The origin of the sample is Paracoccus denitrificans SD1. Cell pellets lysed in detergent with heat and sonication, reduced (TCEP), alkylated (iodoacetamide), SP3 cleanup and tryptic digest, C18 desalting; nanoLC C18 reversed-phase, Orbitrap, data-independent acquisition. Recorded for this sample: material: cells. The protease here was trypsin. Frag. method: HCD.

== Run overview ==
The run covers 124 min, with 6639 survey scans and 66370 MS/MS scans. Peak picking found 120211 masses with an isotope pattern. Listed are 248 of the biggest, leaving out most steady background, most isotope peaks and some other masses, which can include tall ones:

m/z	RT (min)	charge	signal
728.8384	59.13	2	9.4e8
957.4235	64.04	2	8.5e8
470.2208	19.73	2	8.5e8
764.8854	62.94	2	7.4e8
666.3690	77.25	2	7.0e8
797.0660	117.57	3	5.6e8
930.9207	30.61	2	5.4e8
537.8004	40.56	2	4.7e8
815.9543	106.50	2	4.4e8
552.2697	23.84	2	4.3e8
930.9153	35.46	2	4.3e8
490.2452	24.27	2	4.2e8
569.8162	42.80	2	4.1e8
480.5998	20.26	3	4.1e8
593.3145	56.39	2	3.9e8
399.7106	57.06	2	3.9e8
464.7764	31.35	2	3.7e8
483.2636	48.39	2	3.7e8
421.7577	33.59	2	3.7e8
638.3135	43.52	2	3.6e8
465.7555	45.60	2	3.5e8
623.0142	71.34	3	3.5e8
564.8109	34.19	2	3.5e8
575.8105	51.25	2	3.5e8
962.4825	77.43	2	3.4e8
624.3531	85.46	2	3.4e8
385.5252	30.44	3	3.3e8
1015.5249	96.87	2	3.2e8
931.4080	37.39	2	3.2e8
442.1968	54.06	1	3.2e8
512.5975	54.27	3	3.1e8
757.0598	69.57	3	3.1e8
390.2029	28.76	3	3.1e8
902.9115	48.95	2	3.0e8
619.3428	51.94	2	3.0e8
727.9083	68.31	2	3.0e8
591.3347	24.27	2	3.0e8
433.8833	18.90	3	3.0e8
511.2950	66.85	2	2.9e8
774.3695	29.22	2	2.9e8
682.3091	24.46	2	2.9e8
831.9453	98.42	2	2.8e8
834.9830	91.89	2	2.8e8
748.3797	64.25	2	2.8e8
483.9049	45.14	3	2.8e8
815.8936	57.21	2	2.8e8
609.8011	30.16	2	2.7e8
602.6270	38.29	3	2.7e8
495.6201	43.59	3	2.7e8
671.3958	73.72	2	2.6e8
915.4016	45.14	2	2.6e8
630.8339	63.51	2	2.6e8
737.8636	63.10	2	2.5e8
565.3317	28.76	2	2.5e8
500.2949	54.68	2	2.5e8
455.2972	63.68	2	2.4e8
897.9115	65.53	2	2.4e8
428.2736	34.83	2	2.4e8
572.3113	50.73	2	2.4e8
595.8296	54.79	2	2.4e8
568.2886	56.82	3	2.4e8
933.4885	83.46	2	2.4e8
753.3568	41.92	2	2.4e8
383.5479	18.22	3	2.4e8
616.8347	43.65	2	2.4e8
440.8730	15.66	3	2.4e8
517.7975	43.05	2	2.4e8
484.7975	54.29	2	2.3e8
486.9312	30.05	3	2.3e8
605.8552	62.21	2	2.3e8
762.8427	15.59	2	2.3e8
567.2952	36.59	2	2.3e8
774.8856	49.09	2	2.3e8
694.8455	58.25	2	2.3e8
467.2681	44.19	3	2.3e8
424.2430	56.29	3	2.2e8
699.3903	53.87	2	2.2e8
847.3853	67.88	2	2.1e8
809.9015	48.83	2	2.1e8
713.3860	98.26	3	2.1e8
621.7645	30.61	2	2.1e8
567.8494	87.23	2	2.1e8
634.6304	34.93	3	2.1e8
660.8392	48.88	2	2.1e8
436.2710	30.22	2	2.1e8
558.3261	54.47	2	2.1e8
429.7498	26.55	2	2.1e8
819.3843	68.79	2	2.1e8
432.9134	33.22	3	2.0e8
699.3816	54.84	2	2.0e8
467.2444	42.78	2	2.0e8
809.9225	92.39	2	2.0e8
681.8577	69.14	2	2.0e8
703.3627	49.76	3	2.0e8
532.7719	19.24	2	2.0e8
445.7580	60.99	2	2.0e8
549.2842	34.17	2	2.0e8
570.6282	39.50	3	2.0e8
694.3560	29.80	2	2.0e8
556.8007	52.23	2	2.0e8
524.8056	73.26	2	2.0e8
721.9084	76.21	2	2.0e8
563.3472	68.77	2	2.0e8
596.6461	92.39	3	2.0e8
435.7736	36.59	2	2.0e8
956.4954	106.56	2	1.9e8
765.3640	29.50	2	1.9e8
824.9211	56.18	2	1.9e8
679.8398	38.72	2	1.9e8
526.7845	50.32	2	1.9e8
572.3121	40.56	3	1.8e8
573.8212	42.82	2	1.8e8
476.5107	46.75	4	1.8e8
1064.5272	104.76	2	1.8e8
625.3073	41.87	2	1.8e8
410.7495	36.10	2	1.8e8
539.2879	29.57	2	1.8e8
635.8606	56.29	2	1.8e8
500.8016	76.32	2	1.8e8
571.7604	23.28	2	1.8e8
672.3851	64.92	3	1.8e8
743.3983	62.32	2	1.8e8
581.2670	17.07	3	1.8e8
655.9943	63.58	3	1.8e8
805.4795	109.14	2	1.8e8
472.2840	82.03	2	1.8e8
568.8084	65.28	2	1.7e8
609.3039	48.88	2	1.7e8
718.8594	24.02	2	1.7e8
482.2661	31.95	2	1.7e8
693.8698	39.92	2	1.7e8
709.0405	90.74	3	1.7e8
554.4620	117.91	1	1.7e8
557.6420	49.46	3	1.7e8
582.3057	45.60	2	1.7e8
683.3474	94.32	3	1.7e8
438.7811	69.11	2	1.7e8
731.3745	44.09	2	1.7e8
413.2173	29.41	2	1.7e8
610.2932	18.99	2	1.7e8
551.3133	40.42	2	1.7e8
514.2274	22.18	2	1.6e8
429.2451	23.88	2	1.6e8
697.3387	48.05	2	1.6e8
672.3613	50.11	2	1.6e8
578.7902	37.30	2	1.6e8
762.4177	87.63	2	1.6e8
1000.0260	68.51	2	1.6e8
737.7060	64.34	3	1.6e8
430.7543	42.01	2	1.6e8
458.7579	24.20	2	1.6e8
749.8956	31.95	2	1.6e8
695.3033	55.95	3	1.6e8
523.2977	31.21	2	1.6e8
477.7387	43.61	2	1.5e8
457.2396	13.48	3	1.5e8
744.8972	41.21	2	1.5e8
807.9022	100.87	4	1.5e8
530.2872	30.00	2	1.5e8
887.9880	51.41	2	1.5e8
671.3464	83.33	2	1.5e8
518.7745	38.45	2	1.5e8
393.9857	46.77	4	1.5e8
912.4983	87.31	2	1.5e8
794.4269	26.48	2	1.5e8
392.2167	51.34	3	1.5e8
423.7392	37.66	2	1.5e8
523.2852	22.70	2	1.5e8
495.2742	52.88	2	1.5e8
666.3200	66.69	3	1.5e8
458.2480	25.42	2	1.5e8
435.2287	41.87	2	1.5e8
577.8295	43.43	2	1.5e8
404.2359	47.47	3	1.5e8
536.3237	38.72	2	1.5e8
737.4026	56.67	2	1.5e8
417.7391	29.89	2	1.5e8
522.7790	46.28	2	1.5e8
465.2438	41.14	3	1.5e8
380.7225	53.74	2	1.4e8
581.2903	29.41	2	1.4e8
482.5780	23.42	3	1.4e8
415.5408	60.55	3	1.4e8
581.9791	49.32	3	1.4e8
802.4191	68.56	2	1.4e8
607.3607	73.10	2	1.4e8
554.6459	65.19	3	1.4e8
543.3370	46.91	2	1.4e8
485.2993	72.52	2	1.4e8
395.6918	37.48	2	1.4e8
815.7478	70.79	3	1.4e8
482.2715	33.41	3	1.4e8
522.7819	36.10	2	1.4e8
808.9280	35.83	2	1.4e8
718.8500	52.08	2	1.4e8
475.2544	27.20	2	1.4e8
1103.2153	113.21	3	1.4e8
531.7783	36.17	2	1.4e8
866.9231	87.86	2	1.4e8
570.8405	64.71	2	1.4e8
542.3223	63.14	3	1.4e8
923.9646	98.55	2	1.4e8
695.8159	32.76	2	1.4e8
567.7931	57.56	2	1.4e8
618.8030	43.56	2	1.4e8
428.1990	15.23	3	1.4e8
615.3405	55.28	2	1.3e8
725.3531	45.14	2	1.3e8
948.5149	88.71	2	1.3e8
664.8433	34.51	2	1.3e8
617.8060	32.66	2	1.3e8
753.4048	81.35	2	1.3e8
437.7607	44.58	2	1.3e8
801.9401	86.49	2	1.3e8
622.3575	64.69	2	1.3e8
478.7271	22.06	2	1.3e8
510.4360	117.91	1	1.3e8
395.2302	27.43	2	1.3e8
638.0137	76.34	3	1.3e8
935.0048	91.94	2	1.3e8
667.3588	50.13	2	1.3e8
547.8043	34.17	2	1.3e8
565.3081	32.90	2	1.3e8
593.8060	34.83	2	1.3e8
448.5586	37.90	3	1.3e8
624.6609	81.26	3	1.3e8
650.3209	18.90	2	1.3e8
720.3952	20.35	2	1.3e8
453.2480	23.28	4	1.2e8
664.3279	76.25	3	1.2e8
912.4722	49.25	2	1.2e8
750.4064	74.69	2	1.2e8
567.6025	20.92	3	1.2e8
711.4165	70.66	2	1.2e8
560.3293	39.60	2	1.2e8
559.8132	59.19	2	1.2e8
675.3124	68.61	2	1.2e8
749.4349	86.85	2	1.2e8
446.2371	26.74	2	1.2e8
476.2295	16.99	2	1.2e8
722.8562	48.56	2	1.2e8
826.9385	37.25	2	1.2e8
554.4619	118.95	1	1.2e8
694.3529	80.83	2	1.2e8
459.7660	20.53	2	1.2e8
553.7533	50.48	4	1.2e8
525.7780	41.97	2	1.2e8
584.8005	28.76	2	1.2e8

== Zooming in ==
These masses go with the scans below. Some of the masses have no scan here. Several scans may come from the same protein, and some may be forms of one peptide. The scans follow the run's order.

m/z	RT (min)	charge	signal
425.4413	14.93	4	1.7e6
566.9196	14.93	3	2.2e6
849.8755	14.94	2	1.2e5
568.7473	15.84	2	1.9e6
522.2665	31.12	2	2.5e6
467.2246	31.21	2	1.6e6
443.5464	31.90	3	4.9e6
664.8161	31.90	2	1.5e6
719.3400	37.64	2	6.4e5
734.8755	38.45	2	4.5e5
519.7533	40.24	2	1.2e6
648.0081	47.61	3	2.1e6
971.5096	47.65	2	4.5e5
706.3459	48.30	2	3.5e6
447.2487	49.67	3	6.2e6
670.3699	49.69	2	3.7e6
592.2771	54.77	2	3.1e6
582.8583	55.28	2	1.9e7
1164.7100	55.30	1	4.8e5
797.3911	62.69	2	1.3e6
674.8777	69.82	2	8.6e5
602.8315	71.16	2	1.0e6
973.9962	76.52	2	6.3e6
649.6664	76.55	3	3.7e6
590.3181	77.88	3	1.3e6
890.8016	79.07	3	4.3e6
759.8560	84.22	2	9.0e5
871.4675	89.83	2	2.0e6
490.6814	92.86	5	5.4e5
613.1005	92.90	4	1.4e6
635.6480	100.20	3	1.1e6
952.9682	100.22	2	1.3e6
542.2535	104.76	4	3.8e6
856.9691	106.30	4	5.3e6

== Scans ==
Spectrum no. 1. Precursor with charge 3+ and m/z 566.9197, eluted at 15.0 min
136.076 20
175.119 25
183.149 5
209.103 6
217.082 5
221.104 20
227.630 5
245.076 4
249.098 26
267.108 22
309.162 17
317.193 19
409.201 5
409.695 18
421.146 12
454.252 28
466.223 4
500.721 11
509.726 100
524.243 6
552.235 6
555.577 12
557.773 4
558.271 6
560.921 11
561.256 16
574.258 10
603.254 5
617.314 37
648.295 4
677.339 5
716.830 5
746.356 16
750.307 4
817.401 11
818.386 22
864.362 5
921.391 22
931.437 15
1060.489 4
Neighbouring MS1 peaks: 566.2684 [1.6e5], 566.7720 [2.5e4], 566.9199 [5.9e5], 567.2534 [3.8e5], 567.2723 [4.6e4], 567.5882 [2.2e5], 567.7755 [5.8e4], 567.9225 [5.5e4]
Candidate sequences:
* EHGDLSENAEYHAAR: 99%
Peak labels:
175.119	y1
317.193	y3
454.252	y4
227.630	y4(2+)
617.314	y5
309.162	y5(2+)
746.356	y6
817.401	y7
409.201	y7(2+)
931.437	y8
466.223	y8(2+)
1060.489	y9
574.258	y10(2+)
716.830	y13(2+)
267.108	b2
552.235	b5
249.098	b2-H2O
421.146	b4-H2O
750.307	b7-H2O
524.243	a5
560.921	prec-H2O(3+)
209.103	HA internal
217.082	SE internal
136.076	Y immonium
561.256	prec-H2O(3+)+i

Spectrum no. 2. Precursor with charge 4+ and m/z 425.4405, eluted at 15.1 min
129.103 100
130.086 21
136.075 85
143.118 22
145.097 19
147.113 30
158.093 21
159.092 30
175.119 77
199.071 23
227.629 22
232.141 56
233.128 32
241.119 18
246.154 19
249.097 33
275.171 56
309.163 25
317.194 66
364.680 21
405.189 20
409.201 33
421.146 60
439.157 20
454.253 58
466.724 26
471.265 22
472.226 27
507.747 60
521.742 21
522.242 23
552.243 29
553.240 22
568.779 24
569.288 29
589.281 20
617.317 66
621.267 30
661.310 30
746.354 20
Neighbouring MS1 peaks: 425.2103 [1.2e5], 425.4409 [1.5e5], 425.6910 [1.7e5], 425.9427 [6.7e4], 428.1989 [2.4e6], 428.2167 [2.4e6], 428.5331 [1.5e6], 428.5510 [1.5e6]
The same neutral mass as scan 1, in a different charge state and at about the same time. Shared peaks include scan 1's y1, y3, y4, y4(2+), y5, y5(2+), y6 and y7(2+).
Candidate sequences:
* EHGDLSENAEYHAAR: 99%
Peak labels:
175.119	y1
246.154	y2
317.194	y3
454.253	y4
227.629	y4(2+)
617.317	y5
309.163	y5(2+)
746.354	y6
409.201	y7(2+)
439.157	b4
552.243	b5
158.093	y1-NH3
364.680	y6-H2O(2+)
521.742	y9-H2O(2+)
249.097	b2-H2O
421.146	b4-H2O
621.267	b6-H2O
136.075	Y immonium
522.242	y9-H2O(2+)+i

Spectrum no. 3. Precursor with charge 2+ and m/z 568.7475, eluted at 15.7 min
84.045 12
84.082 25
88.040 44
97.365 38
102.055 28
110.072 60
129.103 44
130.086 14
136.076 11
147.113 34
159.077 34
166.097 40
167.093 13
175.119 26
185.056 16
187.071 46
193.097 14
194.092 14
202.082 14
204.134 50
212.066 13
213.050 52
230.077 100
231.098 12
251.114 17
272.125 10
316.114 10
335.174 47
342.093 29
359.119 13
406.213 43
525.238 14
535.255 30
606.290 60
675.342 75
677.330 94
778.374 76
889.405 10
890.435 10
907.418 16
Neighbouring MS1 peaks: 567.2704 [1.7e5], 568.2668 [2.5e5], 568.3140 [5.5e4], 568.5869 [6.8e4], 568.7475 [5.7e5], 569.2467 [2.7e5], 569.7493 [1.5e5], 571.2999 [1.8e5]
Candidate sequences:
* DNETAAEAMGK: 99%
Peak labels:
147.113	y1
204.134	y2
335.174	y3
406.213	y4
535.255	y5
606.290	y6
677.330	y7
778.374	y8
907.418	y9
230.077	b2
359.119	b3
129.103	y1-H2O
130.086	y1-NH3
889.405	y9-H2O
212.066	b2-H2O
213.050	b2-NH3
342.093	b3-NH3
88.040	a1
202.082	a2
231.098	ET internal
272.125	AAE internal
84.045	E-H2O immonium
84.082	K-NH3 immonium
102.055	E immonium

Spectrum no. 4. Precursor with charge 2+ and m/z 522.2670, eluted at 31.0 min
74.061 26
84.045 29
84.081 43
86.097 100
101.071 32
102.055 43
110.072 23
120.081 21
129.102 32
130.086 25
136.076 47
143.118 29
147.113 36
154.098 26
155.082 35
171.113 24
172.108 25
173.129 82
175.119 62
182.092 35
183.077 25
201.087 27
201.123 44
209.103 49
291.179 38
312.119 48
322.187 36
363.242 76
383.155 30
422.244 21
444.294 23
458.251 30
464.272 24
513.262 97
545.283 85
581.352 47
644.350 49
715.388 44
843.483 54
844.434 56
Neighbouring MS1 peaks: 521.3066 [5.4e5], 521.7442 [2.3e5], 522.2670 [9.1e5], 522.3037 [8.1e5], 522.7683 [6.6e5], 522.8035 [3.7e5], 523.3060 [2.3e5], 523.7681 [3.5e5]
Candidate sequences:
* QAEAVSPWR: 99%
Peak labels:
175.119	y1
458.251	y3
545.283	y4
644.350	y5
715.388	y6
844.434	y7
182.092	b2-H2O
183.077	b2-NH3
312.119	b3-NH3
383.155	b4-NH3
101.071	a1
172.108	a2
513.262	prec-H2O(2+)
84.045	E-H2O immonium
102.055	E immonium

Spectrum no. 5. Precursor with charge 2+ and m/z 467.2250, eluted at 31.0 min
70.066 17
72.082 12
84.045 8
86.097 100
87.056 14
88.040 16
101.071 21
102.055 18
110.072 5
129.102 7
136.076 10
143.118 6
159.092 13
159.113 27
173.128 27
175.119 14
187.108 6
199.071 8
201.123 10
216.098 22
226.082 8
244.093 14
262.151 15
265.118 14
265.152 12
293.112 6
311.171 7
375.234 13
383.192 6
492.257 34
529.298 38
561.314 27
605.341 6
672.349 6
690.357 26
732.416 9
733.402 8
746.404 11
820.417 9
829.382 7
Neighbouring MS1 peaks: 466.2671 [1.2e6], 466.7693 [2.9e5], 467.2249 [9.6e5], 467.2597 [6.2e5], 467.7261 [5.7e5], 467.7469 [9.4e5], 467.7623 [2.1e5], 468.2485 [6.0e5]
Candidate sequences:
* NEEWLSR: 99%
Peak labels:
175.119	y1
262.151	y2
375.234	y3
561.314	y4
690.357	y5
244.093	b2
672.349	y5-H2O
226.082	b2-H2O
87.056	a1
216.098	a2
173.128	LS-CO internal
201.123	LS internal
84.045	E-H2O immonium
86.097	L/I immonium
102.055	E immonium
159.092	W immonium

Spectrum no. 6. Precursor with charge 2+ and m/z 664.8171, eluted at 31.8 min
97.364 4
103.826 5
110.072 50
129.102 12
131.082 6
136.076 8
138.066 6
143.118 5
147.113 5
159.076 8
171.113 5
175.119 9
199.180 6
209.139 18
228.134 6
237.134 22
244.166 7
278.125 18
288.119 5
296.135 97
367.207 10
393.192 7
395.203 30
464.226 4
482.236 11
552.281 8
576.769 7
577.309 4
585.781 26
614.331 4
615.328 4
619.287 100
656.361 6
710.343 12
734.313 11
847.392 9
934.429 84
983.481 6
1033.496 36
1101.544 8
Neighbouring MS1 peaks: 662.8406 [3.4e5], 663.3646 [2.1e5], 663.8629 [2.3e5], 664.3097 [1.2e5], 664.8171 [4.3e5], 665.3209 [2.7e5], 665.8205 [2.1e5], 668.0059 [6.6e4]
Candidate sequences:
* SAHVSIDPESMR: 99%
Peak labels:
175.119	y1
393.192	y3
619.287	y5
734.313	y6
847.392	y7
934.429	y8
1033.496	y9
585.781	y10(2+)
159.076	b2
296.135	b3
395.203	b4
482.236	b5
710.343	b7
278.125	b3-H2O
464.226	b5-H2O
577.309	b6-H2O
131.082	a2
367.207	a4
209.139	HV-CO internal
237.134	HV internal
110.072	H immonium

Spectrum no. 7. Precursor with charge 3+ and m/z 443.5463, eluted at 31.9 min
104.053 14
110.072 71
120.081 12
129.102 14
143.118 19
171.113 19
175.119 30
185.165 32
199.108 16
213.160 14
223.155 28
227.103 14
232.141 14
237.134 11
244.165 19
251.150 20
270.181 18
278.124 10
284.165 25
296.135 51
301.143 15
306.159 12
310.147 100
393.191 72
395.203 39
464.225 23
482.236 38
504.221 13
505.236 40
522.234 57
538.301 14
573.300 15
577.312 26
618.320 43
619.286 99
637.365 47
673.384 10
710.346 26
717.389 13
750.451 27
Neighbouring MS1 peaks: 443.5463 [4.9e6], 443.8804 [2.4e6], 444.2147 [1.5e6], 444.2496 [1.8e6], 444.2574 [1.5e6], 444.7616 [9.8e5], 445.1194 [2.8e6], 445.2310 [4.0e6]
Same neutral mass as scan 6, in a different charge state and at about the same time. Shared peaks include scan 6's b3, b4, b5, b7, y1, y3 and y5.
Candidate sequences:
* SAHVSIDPESMR: 99%
Peak labels:
175.119	y1
306.159	y2
393.191	y3
522.234	y4
619.286	y5
310.147	y5(2+)
296.135	b3
395.203	b4
482.236	b5
710.346	b7
504.221	y4-H2O
301.143	y5-H2O(2+)
278.124	b3-H2O
464.225	b5-H2O
577.312	b6-H2O
199.108	PE-CO internal
227.103	PE internal
237.134	HV internal
104.053	M immonium
110.072	H immonium

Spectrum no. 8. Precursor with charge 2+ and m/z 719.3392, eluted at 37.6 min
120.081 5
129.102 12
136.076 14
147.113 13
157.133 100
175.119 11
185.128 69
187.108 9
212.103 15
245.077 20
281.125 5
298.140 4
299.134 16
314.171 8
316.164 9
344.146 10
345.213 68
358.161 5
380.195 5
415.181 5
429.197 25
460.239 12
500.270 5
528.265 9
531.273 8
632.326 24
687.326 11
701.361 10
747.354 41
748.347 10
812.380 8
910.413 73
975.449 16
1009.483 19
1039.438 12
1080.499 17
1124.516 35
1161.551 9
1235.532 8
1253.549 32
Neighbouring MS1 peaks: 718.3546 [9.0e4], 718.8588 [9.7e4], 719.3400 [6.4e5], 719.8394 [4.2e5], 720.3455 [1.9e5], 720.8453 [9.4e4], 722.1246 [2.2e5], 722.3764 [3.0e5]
Candidate sequences:
* ALEDVYDTADPTK: 99%
Peak labels:
147.113	y1
345.213	y3
460.239	y4
531.273	y5
632.326	y6
747.354	y7
910.413	y8
1009.483	y9
1124.516	y10
1253.549	y11
185.128	b2
314.171	b3
429.197	b4
528.265	b5
129.102	y1-H2O
1235.532	y11-H2O
157.133	a2
500.270	a5
245.077	ED internal
344.146	EDV internal
358.161	LED internal
136.076	Y immonium

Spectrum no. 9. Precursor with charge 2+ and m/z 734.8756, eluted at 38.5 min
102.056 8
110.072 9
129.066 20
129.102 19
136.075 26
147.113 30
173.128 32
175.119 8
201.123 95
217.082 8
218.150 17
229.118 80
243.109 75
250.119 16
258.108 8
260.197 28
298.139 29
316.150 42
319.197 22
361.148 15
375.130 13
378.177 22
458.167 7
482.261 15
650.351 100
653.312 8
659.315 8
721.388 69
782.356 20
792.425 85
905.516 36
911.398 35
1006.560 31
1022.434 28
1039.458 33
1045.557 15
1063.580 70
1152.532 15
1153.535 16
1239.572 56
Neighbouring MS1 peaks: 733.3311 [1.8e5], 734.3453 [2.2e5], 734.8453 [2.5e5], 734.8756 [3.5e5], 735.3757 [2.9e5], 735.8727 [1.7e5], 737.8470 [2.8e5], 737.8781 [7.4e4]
Candidate sequences:
* AGNYGTLAAPAYTAK: 99%
Peak labels:
147.113	y1
218.150	y2
319.197	y3
482.261	y4
650.351	y6
721.388	y7
792.425	y8
905.516	y9
1006.560	y10
1063.580	y11
129.066	b2
243.109	b3
129.102	y1-H2O
201.123	y2-NH3
659.315	b7-H2O
136.075	Y immonium
Probably mixed in: VESLQEEDYDLK, charge 2, m/z 734.34; its peaks: b2 229.118, y2 260.197, b3 316.150, y5 653.312, y6 782.356, y7 911.398, y8 1039.458, y10 1239.572

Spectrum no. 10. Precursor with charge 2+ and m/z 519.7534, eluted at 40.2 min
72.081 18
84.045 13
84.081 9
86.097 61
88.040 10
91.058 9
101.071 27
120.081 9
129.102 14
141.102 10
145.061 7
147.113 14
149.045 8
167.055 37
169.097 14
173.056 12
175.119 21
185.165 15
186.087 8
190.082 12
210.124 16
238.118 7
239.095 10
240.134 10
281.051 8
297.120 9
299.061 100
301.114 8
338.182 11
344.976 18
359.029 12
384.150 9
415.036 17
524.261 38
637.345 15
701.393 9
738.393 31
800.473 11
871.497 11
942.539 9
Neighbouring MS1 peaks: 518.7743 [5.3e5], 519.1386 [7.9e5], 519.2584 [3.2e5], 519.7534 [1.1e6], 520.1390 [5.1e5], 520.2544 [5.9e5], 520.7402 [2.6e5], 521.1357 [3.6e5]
Candidate sequences:
* DGQTIWYR: 99%
Peak labels:
175.119	y1
338.182	y2
524.261	y3
637.345	y4
738.393	y5
173.056	b2
301.114	b3
384.150	b4-H2O
88.040	a1
145.061	a2
84.045	Q-NH3 immonium
86.097	L/I immonium
101.071	Q immonium

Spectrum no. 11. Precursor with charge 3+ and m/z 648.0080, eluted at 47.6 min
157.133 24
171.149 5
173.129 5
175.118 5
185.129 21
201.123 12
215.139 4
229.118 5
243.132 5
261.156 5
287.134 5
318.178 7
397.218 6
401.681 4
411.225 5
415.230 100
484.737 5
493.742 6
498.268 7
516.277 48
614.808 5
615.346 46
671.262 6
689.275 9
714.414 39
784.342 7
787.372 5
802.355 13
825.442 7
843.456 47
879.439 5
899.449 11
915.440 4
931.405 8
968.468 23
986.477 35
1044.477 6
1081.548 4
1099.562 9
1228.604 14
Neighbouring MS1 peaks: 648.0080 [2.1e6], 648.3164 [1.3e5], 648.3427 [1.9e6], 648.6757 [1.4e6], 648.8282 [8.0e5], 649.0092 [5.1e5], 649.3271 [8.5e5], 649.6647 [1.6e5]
Candidate sequences:
* ALIGKDEGDSIEVVTPGGGK: 99%
Peak labels:
261.156	y3
318.178	y4
415.230	y5
516.277	y6
615.346	y7
714.414	y8
843.456	y9
185.129	b2
899.449	b9
986.477	b10
493.742	b10(2+)
1099.562	b11
1228.604	b12
614.808	b12(2+)
498.268	y6-H2O
825.442	y9-H2O
968.468	b10-H2O
484.737	b10-H2O(2+)
1081.548	b11-H2O
157.133	a2
173.129	SI-CO internal
201.123	SI internal
215.139	IE-CO internal
229.118	EV internal
243.132	IE internal

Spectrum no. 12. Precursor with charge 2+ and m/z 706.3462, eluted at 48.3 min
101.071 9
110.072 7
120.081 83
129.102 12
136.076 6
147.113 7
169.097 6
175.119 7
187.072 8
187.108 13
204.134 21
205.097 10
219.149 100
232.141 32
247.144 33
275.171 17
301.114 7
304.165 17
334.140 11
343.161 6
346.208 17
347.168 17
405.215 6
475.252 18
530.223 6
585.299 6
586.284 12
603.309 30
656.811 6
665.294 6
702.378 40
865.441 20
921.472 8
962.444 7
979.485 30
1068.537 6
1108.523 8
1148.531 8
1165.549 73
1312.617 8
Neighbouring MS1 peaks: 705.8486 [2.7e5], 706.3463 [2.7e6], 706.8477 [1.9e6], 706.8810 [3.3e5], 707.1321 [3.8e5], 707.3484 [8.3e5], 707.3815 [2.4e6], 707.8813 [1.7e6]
Candidate sequences:
* VFGENYVQEAAGK: 99%
Peak labels:
147.113	y1
204.134	y2
275.171	y3
346.208	y4
475.252	y5
603.309	y6
702.378	y7
865.441	y8
979.485	y9
1108.523	y10
1165.549	y11
1312.617	y12
656.811	y12(2+)
247.144	b2
304.165	b3
129.102	y1-H2O
187.108	y2-NH3
585.299	y6-H2O
586.284	y6-NH3
1148.531	y11-NH3
530.223	b5-NH3
219.149	a2
187.072	GE internal
205.097	FG internal
301.114	GEN internal
334.140	FGE internal
101.071	Q immonium
120.081	F immonium
136.076	Y immonium

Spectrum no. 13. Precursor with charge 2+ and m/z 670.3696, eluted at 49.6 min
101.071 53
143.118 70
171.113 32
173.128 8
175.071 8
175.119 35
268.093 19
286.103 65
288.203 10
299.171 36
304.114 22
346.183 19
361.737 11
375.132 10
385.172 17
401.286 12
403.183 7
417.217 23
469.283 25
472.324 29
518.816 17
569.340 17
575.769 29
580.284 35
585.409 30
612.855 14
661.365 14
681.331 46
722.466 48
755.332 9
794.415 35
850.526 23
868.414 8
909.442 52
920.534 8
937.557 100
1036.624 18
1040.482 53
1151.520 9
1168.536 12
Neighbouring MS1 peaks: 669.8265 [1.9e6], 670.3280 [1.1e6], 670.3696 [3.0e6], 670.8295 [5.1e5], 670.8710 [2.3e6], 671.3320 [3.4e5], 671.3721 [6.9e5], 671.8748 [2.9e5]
Candidate sequences:
* DSTVSQHLALLR: 99%
Peak labels:
175.119	y1
288.203	y2
401.286	y3
472.324	y4
585.409	y5
722.466	y6
361.737	y6(2+)
850.526	y7
937.557	y8
469.283	y8(2+)
1036.624	y9
518.816	y9(2+)
569.340	y10(2+)
612.855	y11(2+)
304.114	b3
403.183	b4
755.332	b7
868.414	b8
920.534	y8-NH3
286.103	b3-H2O
385.172	b4-H2O
175.071	a2
661.365	prec-H2O(2+)
101.071	Q immonium
Probably mixed in: GIQMDLTYAGNR, charge 2, m/z 669.83; its peaks: b2 171.113, b3 299.171, y3 346.183, y4 417.217, y5 580.284, y6 681.331, y7 794.415, y8 909.442, y9 1040.482, y10 1168.536

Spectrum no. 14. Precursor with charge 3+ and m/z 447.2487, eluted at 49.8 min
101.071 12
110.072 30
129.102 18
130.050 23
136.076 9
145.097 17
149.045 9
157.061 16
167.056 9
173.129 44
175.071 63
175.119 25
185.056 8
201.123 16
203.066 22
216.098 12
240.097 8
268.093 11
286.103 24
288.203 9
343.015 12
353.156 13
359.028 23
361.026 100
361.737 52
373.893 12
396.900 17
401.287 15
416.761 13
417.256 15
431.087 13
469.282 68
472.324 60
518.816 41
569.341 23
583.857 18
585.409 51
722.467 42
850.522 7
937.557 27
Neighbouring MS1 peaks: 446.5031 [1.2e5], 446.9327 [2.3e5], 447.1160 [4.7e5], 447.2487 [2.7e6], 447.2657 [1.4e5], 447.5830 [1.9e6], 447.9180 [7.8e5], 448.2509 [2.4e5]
Same neutral mass as scan 13, in a different charge state and at about the same time. Recurring here: that scan's y5, y6, y6(2+), y7, y8, y8(2+), y9(2+) and y10(2+).
Candidate sequences:
* DSTVSQHLALLR: 99%
Peak labels:
175.119	y1
288.203	y2
401.287	y3
472.324	y4
585.409	y5
722.467	y6
361.737	y6(2+)
850.522	y7
937.557	y8
469.282	y8(2+)
518.816	y9(2+)
569.341	y10(2+)
203.066	b2
417.256	y7-NH3(2+)
185.056	b2-H2O
286.103	b3-H2O
175.071	a2
173.129	TV-CO internal
201.123	TV internal
216.098	SQ internal
353.156	SQH internal
101.071	Q immonium
110.072	H immonium

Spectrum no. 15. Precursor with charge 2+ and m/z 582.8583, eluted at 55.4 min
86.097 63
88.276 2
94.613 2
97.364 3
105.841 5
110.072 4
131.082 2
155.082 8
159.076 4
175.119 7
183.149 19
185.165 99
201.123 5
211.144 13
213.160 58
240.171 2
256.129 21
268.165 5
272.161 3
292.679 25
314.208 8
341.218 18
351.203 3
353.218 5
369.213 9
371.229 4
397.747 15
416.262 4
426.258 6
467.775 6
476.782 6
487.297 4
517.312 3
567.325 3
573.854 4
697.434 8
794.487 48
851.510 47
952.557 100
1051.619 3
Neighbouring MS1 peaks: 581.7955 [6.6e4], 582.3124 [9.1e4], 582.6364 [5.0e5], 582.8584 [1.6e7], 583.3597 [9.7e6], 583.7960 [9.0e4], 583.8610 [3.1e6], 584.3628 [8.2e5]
Candidate sequences:
* LVTGPLPAGALR: 99%
Peak labels:
175.119	y1
416.262	y4
487.297	y5
292.679	y6(2+)
697.434	y7
794.487	y8
397.747	y8(2+)
851.510	y9
426.258	y9(2+)
952.557	y10
476.782	y10(2+)
1051.619	y11
213.160	b2
314.208	b3
371.229	b4
567.325	y6-NH3
467.775	y10-H2O(2+)
517.312	y11-H2O(2+)
353.218	b4-H2O
185.165	a2
573.854	prec-H2O(2+)
131.082	TG-CO internal
155.082	GP internal
159.076	TG internal
183.149	PL-CO internal
201.123	VT internal
211.144	PL internal
256.129	TGP internal
268.165	GPL internal
369.213	TGPL internal
86.097	L/I immonium

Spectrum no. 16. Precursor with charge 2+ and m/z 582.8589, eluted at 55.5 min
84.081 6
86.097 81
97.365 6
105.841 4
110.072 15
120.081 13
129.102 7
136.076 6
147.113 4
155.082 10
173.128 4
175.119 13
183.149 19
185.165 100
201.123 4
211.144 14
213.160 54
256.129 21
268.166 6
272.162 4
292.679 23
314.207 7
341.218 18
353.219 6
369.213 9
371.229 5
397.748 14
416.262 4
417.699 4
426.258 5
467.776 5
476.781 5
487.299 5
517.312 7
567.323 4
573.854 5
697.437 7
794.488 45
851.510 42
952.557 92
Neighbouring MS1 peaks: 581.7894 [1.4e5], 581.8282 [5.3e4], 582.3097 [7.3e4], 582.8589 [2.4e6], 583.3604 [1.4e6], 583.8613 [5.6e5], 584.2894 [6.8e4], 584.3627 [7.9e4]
The same precursor as scan 15 and at about the same time. Recurring here: that scan's y6(2+), y7, y8, y8(2+), y9, y9(2+), y10 and y10(2+).
Candidate sequences:
* LVTGPLPAGALR: 99%
Peak labels:
175.119	y1
416.262	y4
487.299	y5
292.679	y6(2+)
697.437	y7
794.488	y8
397.748	y8(2+)
851.510	y9
426.258	y9(2+)
952.557	y10
476.781	y10(2+)
213.160	b2
314.207	b3
371.229	b4
567.323	y6-NH3
467.776	y10-H2O(2+)
517.312	y11-H2O(2+)
353.219	b4-H2O
185.165	a2
573.854	prec-H2O(2+)
155.082	GP internal
173.128	VT-CO internal
183.149	PL-CO internal
201.123	VT internal
211.144	PL internal
256.129	TGP internal
268.166	GPL internal
369.213	TGPL internal
86.097	L/I immonium

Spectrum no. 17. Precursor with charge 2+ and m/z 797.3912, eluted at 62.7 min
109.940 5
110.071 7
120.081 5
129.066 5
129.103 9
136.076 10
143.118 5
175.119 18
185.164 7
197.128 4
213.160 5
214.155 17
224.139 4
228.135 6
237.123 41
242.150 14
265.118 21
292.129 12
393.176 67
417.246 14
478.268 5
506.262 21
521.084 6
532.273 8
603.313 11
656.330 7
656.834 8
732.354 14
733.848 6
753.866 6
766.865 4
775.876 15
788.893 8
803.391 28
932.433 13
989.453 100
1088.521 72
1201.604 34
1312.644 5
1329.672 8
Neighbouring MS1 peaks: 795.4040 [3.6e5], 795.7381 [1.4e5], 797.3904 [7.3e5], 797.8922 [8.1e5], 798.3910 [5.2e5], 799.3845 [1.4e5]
Candidate sequences:
* TYQIVGEAEADLER: 99%
Peak labels:
175.119	y1
417.246	y3
532.273	y4
603.313	y5
732.354	y6
803.391	y7
932.433	y8
989.453	y9
1088.521	y10
1201.604	y11
1329.672	y12
265.118	b2
393.176	b3
506.262	b4
1312.644	y12-NH3
656.330	y12-H2O(2+)
237.123	a2
478.268	a4
185.164	IV-CO internal
213.160	IV internal
214.155	QI-CO internal
242.150	QI internal
292.129	YQ internal
136.076	Y immonium
656.834	y12-H2O(2+)+i

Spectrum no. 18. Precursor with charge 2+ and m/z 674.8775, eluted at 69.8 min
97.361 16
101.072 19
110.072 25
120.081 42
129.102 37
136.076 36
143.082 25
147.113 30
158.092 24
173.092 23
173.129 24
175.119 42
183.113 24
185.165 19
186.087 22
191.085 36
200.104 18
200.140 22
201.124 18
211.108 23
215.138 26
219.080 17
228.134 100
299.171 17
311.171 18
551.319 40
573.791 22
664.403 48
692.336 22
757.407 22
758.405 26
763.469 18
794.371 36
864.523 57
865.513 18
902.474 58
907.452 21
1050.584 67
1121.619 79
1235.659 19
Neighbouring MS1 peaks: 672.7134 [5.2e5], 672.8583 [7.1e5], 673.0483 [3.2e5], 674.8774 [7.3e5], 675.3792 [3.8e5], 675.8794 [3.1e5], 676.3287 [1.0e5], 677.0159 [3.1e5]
Candidate sequences:
* INAGETVIGTFVK: 99%
Peak labels:
147.113	y1
551.319	y5
664.403	y6
763.469	y7
864.523	y8
1050.584	y10
1121.619	y11
1235.659	y12
228.134	b2
299.171	b3
129.102	y1-H2O
211.108	b2-NH3
200.140	a2
158.092	NA-CO internal
173.129	TV-CO internal
183.113	TV-H2O internal
186.087	NA internal
201.124	TV internal
120.081	F immonium

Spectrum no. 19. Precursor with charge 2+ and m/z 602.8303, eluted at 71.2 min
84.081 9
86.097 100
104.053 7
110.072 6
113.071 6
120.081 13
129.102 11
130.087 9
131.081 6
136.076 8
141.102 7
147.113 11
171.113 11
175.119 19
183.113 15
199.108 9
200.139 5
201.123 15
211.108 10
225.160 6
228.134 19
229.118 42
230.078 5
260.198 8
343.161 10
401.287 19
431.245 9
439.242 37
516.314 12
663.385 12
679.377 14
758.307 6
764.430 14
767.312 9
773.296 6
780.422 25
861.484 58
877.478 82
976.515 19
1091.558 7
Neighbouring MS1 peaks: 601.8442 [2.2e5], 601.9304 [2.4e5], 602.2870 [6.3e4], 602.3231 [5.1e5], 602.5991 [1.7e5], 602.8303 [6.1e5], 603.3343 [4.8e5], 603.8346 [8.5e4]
Candidate sequences:
* LDVPTYDILR: 99%
Peak labels:
175.119	y1
401.287	y3
516.314	y4
679.377	y5
780.422	y6
877.478	y7
439.242	y7(2+)
229.118	b2
211.108	b2-H2O
201.123	a2
171.113	PT-CO internal
199.108	PT internal
86.097	L/I immonium
136.076	Y immonium

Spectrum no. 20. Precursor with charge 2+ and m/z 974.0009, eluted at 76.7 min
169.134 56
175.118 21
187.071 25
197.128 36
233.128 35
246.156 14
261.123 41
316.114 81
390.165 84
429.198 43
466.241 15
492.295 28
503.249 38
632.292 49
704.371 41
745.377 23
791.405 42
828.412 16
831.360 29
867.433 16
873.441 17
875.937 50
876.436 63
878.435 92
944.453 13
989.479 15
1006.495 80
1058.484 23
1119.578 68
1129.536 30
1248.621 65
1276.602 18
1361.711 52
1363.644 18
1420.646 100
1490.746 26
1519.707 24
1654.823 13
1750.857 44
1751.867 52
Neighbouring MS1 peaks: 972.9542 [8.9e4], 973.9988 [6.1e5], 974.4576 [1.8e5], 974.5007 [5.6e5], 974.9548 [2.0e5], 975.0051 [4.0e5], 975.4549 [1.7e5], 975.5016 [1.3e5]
Candidate sequences:
* PVPYELELQSSPDFVAR: 99%
Peak labels:
175.118	y1
246.156	y2
492.295	y4
704.371	y6
791.405	y7
878.435	y8
1006.495	y9
1119.578	y10
1248.621	y11
1361.711	y12
1490.746	y13
1750.857	y15
875.937	y15(2+)
197.128	b2
828.412	b7
169.134	a2
233.128	PY-CO internal
261.123	PY internal
390.165	PYE internal
503.249	PYEL internal
632.292	PYELE internal
745.377	PYELEL internal
876.436	y15(2+)+i
1751.867	y15+i

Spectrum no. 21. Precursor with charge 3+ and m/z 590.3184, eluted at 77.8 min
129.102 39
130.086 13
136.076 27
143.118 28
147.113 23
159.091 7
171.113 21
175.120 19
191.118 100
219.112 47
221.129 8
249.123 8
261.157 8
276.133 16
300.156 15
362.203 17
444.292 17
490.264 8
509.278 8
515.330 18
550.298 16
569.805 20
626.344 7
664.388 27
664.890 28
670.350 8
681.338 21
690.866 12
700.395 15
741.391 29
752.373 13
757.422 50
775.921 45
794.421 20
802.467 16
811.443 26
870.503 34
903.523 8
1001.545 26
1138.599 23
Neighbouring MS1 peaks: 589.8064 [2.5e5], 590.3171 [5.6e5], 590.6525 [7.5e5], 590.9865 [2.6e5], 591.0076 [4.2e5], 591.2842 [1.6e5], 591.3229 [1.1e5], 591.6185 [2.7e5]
Candidate sequences:
* FAGIELHMIGPLQTNK: 99%
Peak labels:
147.113	y1
261.157	y2
362.203	y3
490.264	y4
700.395	y6
757.422	y7
870.503	y8
1001.545	y9
1138.599	y10
569.805	y10(2+)
626.344	y11(2+)
690.866	y12(2+)
775.921	y14(2+)
811.443	y15(2+)
219.112	b2
276.133	b3
129.102	y1-H2O
130.086	y1-NH3
191.118	a2
143.118	GI-CO internal
171.113	GI internal
300.156	GIE internal
Probably mixed in: IRDVDAAITTTVAGIVR, charge 3, m/z 591.01; its peaks: y1 175.120, y4 444.292, y5 515.330, b6 670.350, b7 741.391

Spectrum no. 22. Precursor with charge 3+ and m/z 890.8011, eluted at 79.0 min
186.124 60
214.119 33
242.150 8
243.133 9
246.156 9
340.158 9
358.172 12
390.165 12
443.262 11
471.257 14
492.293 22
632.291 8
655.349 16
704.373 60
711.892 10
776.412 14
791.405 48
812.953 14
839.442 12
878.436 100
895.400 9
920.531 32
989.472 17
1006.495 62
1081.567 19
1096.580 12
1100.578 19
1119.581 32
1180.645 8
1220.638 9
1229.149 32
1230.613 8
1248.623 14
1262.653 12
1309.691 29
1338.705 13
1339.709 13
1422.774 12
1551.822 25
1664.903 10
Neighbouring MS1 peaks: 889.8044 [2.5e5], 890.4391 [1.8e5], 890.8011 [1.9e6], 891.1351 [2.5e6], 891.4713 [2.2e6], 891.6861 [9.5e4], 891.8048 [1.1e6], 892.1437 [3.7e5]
Compared with scan 20, the neutral mass is about 723.39 Da heavier. The peaks in common include scan 20's y2, y4, y6, y7, y8, y9, y10 and y11. Shifted by that mass: scan 20's b2 to 920.531 (b9 here), b7 to 1551.822 (b14 here).
Candidate sequences:
* NVSGIPRPVPYELELQSSPDFVAR: 99%
Peak labels:
246.156	y2
492.293	y4
704.373	y6
791.405	y7
878.436	y8
1006.495	y9
1119.581	y10
1248.623	y11
1100.578	y19(2+)
1229.149	y22(2+)
214.119	b2
358.172	b4
471.257	b5
920.531	b9
1180.645	b11
1309.691	b12
655.349	b12(2+)
1422.774	b13
711.892	b13(2+)
1551.822	b14
776.412	b14(2+)
1664.903	b15
989.472	y9-NH3
1230.613	y11-H2O
1220.638	y22-NH3(2+)
340.158	b4-H2O
186.124	a2
443.262	a5
242.150	LQ internal
243.133	EL internal
390.165	PYE internal
632.291	PYELE internal

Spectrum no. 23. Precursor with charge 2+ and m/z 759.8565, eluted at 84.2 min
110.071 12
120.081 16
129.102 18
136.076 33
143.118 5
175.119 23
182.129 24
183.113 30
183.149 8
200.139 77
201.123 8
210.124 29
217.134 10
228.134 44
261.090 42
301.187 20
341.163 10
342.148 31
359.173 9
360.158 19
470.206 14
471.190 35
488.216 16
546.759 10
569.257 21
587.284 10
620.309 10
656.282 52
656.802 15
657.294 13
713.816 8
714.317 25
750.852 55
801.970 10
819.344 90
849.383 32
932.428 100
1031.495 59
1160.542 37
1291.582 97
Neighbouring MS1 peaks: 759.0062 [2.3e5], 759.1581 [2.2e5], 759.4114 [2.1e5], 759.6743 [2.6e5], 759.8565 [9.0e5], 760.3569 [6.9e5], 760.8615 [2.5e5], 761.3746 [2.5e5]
Candidate sequences:
* QVMEVLYSSFCGR: 90%
Peak labels:
175.119	y1
656.282	y6
819.344	y7
932.428	y8
1031.495	y9
1160.542	y10
1291.582	y11
228.134	b2
359.173	b3
488.216	b4
587.284	b5
210.124	b2-H2O
341.163	b3-H2O
342.148	b3-NH3
470.206	b4-H2O
471.190	b4-NH3
200.139	a2
750.852	prec-H2O(2+)
261.090	ME internal
360.158	VME internal
120.081	F immonium
136.076	Y immonium

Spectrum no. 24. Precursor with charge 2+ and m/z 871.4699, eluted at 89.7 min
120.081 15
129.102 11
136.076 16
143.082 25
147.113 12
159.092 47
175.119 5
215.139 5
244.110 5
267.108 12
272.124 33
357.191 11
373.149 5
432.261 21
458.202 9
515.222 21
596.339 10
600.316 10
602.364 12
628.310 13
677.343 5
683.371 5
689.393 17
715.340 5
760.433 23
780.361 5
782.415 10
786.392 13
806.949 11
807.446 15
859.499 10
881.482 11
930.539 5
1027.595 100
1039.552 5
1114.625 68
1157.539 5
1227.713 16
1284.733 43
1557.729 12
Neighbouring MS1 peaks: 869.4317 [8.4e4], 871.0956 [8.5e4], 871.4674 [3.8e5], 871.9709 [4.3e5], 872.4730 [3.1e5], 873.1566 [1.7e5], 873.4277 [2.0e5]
Candidate sequences:
* AAEWGLSPAVASGIWVK: 99%
Peak labels:
147.113	y1
432.261	y3
602.364	y5
689.393	y6
760.433	y7
859.499	y8
930.539	y9
1027.595	y10
1114.625	y11
1227.713	y12
1284.733	y13
143.082	b2
272.124	b3
458.202	b4
515.222	b5
628.310	b6
715.340	b7
129.102	y1-H2O
600.316	a6
244.110	WG internal
357.191	WGL internal
373.149	EWG internal
159.092	W immonium

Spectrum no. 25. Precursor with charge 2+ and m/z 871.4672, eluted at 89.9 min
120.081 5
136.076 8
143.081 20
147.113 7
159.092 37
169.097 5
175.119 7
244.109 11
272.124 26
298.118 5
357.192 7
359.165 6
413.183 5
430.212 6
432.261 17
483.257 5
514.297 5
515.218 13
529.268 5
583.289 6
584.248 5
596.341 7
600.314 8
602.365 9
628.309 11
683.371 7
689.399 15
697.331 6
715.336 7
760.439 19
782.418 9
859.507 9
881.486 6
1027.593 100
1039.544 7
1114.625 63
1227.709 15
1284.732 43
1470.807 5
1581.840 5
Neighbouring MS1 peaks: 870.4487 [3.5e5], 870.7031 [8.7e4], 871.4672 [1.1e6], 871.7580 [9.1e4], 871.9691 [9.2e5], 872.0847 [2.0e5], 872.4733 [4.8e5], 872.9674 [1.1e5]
Same precursor as scan 24 and at about the same time. The peaks in common include scan 24's y5, y6, y7, y8, y10, y11, y12 and y13.
Candidate sequences:
* AAEWGLSPAVASGIWVK: 99%
Peak labels:
147.113	y1
432.261	y3
602.365	y5
689.399	y6
760.439	y7
859.507	y8
1027.593	y10
514.297	y10(2+)
1114.625	y11
1227.709	y12
1284.732	y13
1470.807	y14
143.081	b2
272.124	b3
628.309	b6
715.336	b7
1581.840	y15-H2O
697.331	b7-H2O
600.314	a6
169.097	PA internal
244.109	WG internal
357.192	WGL internal
483.257	PAVASG internal
159.092	W immonium

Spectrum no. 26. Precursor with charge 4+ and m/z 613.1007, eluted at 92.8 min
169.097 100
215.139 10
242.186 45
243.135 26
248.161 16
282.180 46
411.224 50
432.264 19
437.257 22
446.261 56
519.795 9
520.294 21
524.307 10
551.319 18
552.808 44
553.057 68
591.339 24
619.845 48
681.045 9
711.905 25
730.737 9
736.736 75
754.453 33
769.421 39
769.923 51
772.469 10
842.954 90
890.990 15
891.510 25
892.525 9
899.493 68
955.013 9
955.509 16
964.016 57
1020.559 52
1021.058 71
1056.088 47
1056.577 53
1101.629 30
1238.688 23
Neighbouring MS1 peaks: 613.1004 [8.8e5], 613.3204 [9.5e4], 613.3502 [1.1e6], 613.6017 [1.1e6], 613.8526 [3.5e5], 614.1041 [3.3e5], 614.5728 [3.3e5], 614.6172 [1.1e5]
Candidate sequences:
* LKPALELFDAIHTLDRPSLATK: 99%
Peak labels:
248.161	y2
772.469	y7
1101.629	y10
551.319	y10(2+)
1238.688	y11
619.845	y11(2+)
711.905	y13(2+)
769.421	y14(2+)
842.954	y15(2+)
899.493	y16(2+)
964.016	y17(2+)
1020.559	y18(2+)
1056.088	y19(2+)
736.736	y20(3+)
552.808	y20(4+)
242.186	b2
754.453	y7-H2O
890.990	y16-NH3(2+)
955.013	y17-H2O(2+)
955.509	y17-NH3(2+)
169.097	PA internal
215.139	TL internal
243.135	LE internal
282.180	PAL internal
411.224	PALE internal
524.307	PALEL internal
553.057	y20(4+)+i
769.923	y14(2+)+i
1021.058	y18(2+)+i

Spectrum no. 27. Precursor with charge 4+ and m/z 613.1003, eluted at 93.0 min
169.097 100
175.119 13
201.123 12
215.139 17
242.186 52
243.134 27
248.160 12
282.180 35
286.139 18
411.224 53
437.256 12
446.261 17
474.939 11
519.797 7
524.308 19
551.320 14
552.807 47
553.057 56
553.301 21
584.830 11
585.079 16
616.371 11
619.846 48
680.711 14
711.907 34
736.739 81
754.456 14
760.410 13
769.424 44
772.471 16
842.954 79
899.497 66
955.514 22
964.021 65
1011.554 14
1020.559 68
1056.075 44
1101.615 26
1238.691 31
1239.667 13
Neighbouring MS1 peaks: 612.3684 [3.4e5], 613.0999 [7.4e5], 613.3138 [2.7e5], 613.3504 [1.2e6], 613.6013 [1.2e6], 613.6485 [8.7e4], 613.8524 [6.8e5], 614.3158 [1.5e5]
The same precursor as scan 26 and at about the same time. The peaks in common include scan 26's y14(2+), y15(2+), y16(2+), y17(2+), y18(2+), y19(2+), y20(3+) and y20(4+).
Candidate sequences:
* LKPALELFDAIHTLDRPSLATK: 99%
Peak labels:
248.160	y2
616.371	y6
772.471	y7
1101.615	y10
551.320	y10(2+)
1238.691	y11
619.846	y11(2+)
711.907	y13(2+)
474.939	y13(3+)
769.424	y14(2+)
842.954	y15(2+)
899.497	y16(2+)
964.021	y17(2+)
1020.559	y18(2+)
680.711	y18(3+)
1056.075	y19(2+)
736.739	y20(3+)
552.807	y20(4+)
584.830	y21(4+)
242.186	b2
754.456	y7-H2O
760.410	y14-H2O(2+)
955.514	y17-NH3(2+)
1011.554	y18-H2O(2+)
169.097	PA internal
201.123	SL internal
215.139	TL internal
243.134	LE internal
282.180	PAL internal
411.224	PALE internal
524.308	PALEL internal
553.057	y20(4+)+i
585.079	y21(4+)+i

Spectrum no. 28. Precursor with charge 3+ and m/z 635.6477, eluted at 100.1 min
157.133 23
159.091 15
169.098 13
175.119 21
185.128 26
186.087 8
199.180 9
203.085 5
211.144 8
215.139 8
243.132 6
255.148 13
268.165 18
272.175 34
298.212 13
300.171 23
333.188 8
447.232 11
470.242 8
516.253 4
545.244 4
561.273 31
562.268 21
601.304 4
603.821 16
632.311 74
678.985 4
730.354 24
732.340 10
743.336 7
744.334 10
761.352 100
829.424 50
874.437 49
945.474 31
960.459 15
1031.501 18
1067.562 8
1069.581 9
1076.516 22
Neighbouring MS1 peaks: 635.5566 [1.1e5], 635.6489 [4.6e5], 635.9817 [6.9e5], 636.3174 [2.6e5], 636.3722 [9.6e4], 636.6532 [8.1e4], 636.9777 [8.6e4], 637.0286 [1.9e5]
Candidate sequences:
* WLFDPAVMAIEANNSAR: 99%
Peak labels:
175.119	y1
333.188	y3
561.273	y5
632.311	y6
761.352	y7
874.437	y8
945.474	y9
1076.516	y10
300.171	b2
562.268	b4
730.354	b6
829.424	b7
960.459	b8
1031.501	b9
743.336	y7-H2O
272.175	a2
157.133	AI-CO internal
169.098	PA internal
185.128	AI internal
186.087	AN internal
203.085	MA internal
215.139	IE-CO internal
243.132	IE internal
268.165	PAV internal
470.242	PAVMA internal
159.091	W immonium

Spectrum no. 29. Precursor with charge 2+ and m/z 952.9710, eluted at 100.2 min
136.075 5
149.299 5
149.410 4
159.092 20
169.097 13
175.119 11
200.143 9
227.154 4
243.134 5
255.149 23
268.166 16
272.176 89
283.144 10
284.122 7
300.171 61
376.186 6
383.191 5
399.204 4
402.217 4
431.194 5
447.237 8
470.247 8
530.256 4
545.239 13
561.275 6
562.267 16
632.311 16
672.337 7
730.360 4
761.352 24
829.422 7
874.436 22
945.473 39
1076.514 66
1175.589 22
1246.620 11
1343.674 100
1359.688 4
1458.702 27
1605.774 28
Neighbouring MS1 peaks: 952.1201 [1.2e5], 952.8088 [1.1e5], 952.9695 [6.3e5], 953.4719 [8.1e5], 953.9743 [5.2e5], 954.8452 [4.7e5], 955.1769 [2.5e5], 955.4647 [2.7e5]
Same neutral mass as scan 28, in a different charge state and at about the same time. The peaks in common include that scan's b7, y1, y5, y6, y7, y8, y9 and y10.
Candidate sequences:
* WLFDPAVMAIEANNSAR: 99%
Peak labels:
175.119	y1
561.275	y5
632.311	y6
761.352	y7
874.436	y8
945.473	y9
1076.514	y10
1175.589	y11
1246.620	y12
1343.674	y13
672.337	y13(2+)
1605.774	y15
300.171	b2
447.237	b3
562.267	b4
730.360	b6
829.422	b7
1458.702	b13
272.176	a2
169.097	PA internal
243.134	IE internal
268.166	PAV internal
284.122	DPA internal
376.186	LFD internal
383.191	DPAV internal
399.204	PAVM internal
431.194	FDPA internal
470.247	PAVMA internal
159.092	W immonium

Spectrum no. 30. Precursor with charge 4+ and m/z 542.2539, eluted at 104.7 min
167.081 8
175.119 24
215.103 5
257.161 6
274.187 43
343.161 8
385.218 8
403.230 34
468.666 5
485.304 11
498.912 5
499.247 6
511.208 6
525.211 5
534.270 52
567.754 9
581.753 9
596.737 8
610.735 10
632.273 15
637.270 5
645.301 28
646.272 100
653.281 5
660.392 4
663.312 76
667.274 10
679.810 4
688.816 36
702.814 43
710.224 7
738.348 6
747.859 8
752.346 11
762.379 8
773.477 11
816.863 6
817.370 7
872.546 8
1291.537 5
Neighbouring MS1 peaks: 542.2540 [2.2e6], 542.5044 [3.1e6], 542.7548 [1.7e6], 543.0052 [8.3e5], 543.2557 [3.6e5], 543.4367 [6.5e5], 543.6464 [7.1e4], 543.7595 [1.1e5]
Candidate sequences: no reliable match

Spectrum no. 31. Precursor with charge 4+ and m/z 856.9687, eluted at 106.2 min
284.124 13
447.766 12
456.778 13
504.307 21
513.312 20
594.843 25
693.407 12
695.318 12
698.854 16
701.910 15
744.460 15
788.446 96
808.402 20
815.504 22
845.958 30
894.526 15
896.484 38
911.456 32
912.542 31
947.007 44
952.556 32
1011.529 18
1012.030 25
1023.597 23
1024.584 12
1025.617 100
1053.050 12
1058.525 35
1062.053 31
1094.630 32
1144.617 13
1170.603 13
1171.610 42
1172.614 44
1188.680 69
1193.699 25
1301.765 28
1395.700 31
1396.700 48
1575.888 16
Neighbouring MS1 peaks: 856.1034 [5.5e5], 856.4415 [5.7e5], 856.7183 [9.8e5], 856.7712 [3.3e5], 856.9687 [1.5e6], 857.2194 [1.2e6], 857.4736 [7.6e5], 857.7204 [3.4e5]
Candidate sequences: no confident match

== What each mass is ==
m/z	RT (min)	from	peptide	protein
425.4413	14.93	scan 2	EHGDLSENAEYHAAR	greA
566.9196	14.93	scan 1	EHGDLSENAEYHAAR	greA
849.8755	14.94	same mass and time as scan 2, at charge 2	EHGDLSENAEYHAAR	greA
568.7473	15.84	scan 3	DNETAAEAMGK	Amino acid/amide ABC transporter membrane protein 2, HAAT family (A1B900)
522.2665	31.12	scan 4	QAEAVSPWR	Amino acid/amide ABC transporter membrane protein 2, HAAT family (A1B900)
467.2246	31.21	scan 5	NEEWLSR	Amino acid/amide ABC transporter membrane protein 2, HAAT family (A1B900)
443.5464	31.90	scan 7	SAHVSIDPESMR	Transcriptional regulator, ArsR family (A1BB68)
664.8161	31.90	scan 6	SAHVSIDPESMR	Transcriptional regulator, ArsR family (A1BB68)
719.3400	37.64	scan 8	ALEDVYDTADPTK	Formate dehydrogenase (Quinone-dependent) catalytic subunit (A1B5W9)
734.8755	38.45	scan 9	AGNYGTLAAPAYTAK	HpcH/HpaI aldolase (A1B7R1)
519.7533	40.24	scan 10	DGQTIWYR	Transcriptional regulator, ArsR family (A1BB68)
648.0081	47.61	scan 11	ALIGKDEGDSIEVVTPGGGK	greA
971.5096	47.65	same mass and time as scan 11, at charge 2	ALIGKDEGDSIEVVTPGGGK	greA
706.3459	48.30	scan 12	VFGENYVQEAAGK	Pyridoxal phosphate homeostasis protein (A1B5Q2)
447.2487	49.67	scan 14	DSTVSQHLALLR	Transcriptional regulator, ArsR family (A1BB68)
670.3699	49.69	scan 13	DSTVSQHLALLR	Transcriptional regulator, ArsR family (A1BB68)
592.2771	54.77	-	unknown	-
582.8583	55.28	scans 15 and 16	LVTGPLPAGALR	Amino acid/amide ABC transporter membrane protein 2, HAAT family (A1B900)
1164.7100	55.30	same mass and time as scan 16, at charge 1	LVTGPLPAGALR	Amino acid/amide ABC transporter membrane protein 2, HAAT family (A1B900)
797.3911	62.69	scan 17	TYQIVGEAEADLER	greA
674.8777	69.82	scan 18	INAGETVIGTFVK	HpcH/HpaI aldolase (A1B7R1)
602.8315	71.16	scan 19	LDVPTYDILR	Formate dehydrogenase (Quinone-dependent) catalytic subunit (A1B5W9)
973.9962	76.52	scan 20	PVPYELELQSSPDFVAR	Amino acid/amide ABC transporter membrane protein 2, HAAT family (A1B900)
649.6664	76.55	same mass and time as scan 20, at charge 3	PVPYELELQSSPDFVAR	Amino acid/amide ABC transporter membrane protein 2, HAAT family (A1B900)
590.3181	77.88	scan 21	FAGIELHMIGPLQTNK	Pyridoxal phosphate homeostasis protein (A1B5Q2)
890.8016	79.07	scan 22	NVSGIPRPVPYELELQSSPDFVAR	Amino acid/amide ABC transporter membrane protein 2, HAAT family (A1B900)
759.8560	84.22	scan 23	QVMEVLYSSFCGR	Transcriptional regulator, ArsR family (A1BB68)
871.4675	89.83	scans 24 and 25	AAEWGLSPAVASGIWVK	Amino acid/amide ABC transporter membrane protein 2, HAAT family (A1B900)
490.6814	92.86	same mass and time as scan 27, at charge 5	LKPALELFDAIHTLDRPSLATK	Pyridoxal phosphate homeostasis protein (A1B5Q2)
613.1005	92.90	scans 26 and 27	LKPALELFDAIHTLDRPSLATK	Pyridoxal phosphate homeostasis protein (A1B5Q2)
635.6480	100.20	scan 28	WLFDPAVMAIEANNSAR	Amino acid/amide ABC transporter membrane protein 2, HAAT family (A1B900)
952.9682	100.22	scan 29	WLFDPAVMAIEANNSAR	Amino acid/amide ABC transporter membrane protein 2, HAAT family (A1B900)
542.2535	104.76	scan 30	unknown	-
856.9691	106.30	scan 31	unknown	-

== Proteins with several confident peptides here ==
- Scans 1, 2, 11 and 17: 3 peptides of Transcription elongation factor GreA (greA, A1AZ46). These scans cover residues 38-52, 102-115 and 127-146 of its 156 residues.
- Scans 3, 4, 5, 15, 16, 20, 22, 24, 25, 28 and 29: 8 peptides of Amino acid/amide ABC transporter membrane protein 2, HAAT family (Pden_3928, A1B900). These scans cover residues 6-14, 148-164, 222-228, 232-272, 307-317 and 401-412 of its 446 residues.
- Scans 6, 7, 10, 13, 14 and 23: 4 peptides of Transcriptional regulator, ArsR family (Pden_4701, A1BB68). These scans cover residues 2-13, 56-67, 77-84 and 92-104 of its 106 residues.
- Scans 8 and 19: 2 peptides of Formate dehydrogenase (Quinone-dependent) catalytic subunit (Pden_2829, A1B5W9). These scans cover residues 328-337 and 499-511 of its 820 residues.
- Scans 9 and 18: 2 peptides of HpcH/HpaI aldolase (Pden_3485, A1B7R1). These scans cover residues 8-20 and 122-136 of its 249 residues.
- Scans 12, 21, 26 and 27: 3 peptides of Pyridoxal phosphate homeostasis protein (Pden_2762, A1B5Q2). These scans cover residues 48-60 and 68-105 of its 217 residues.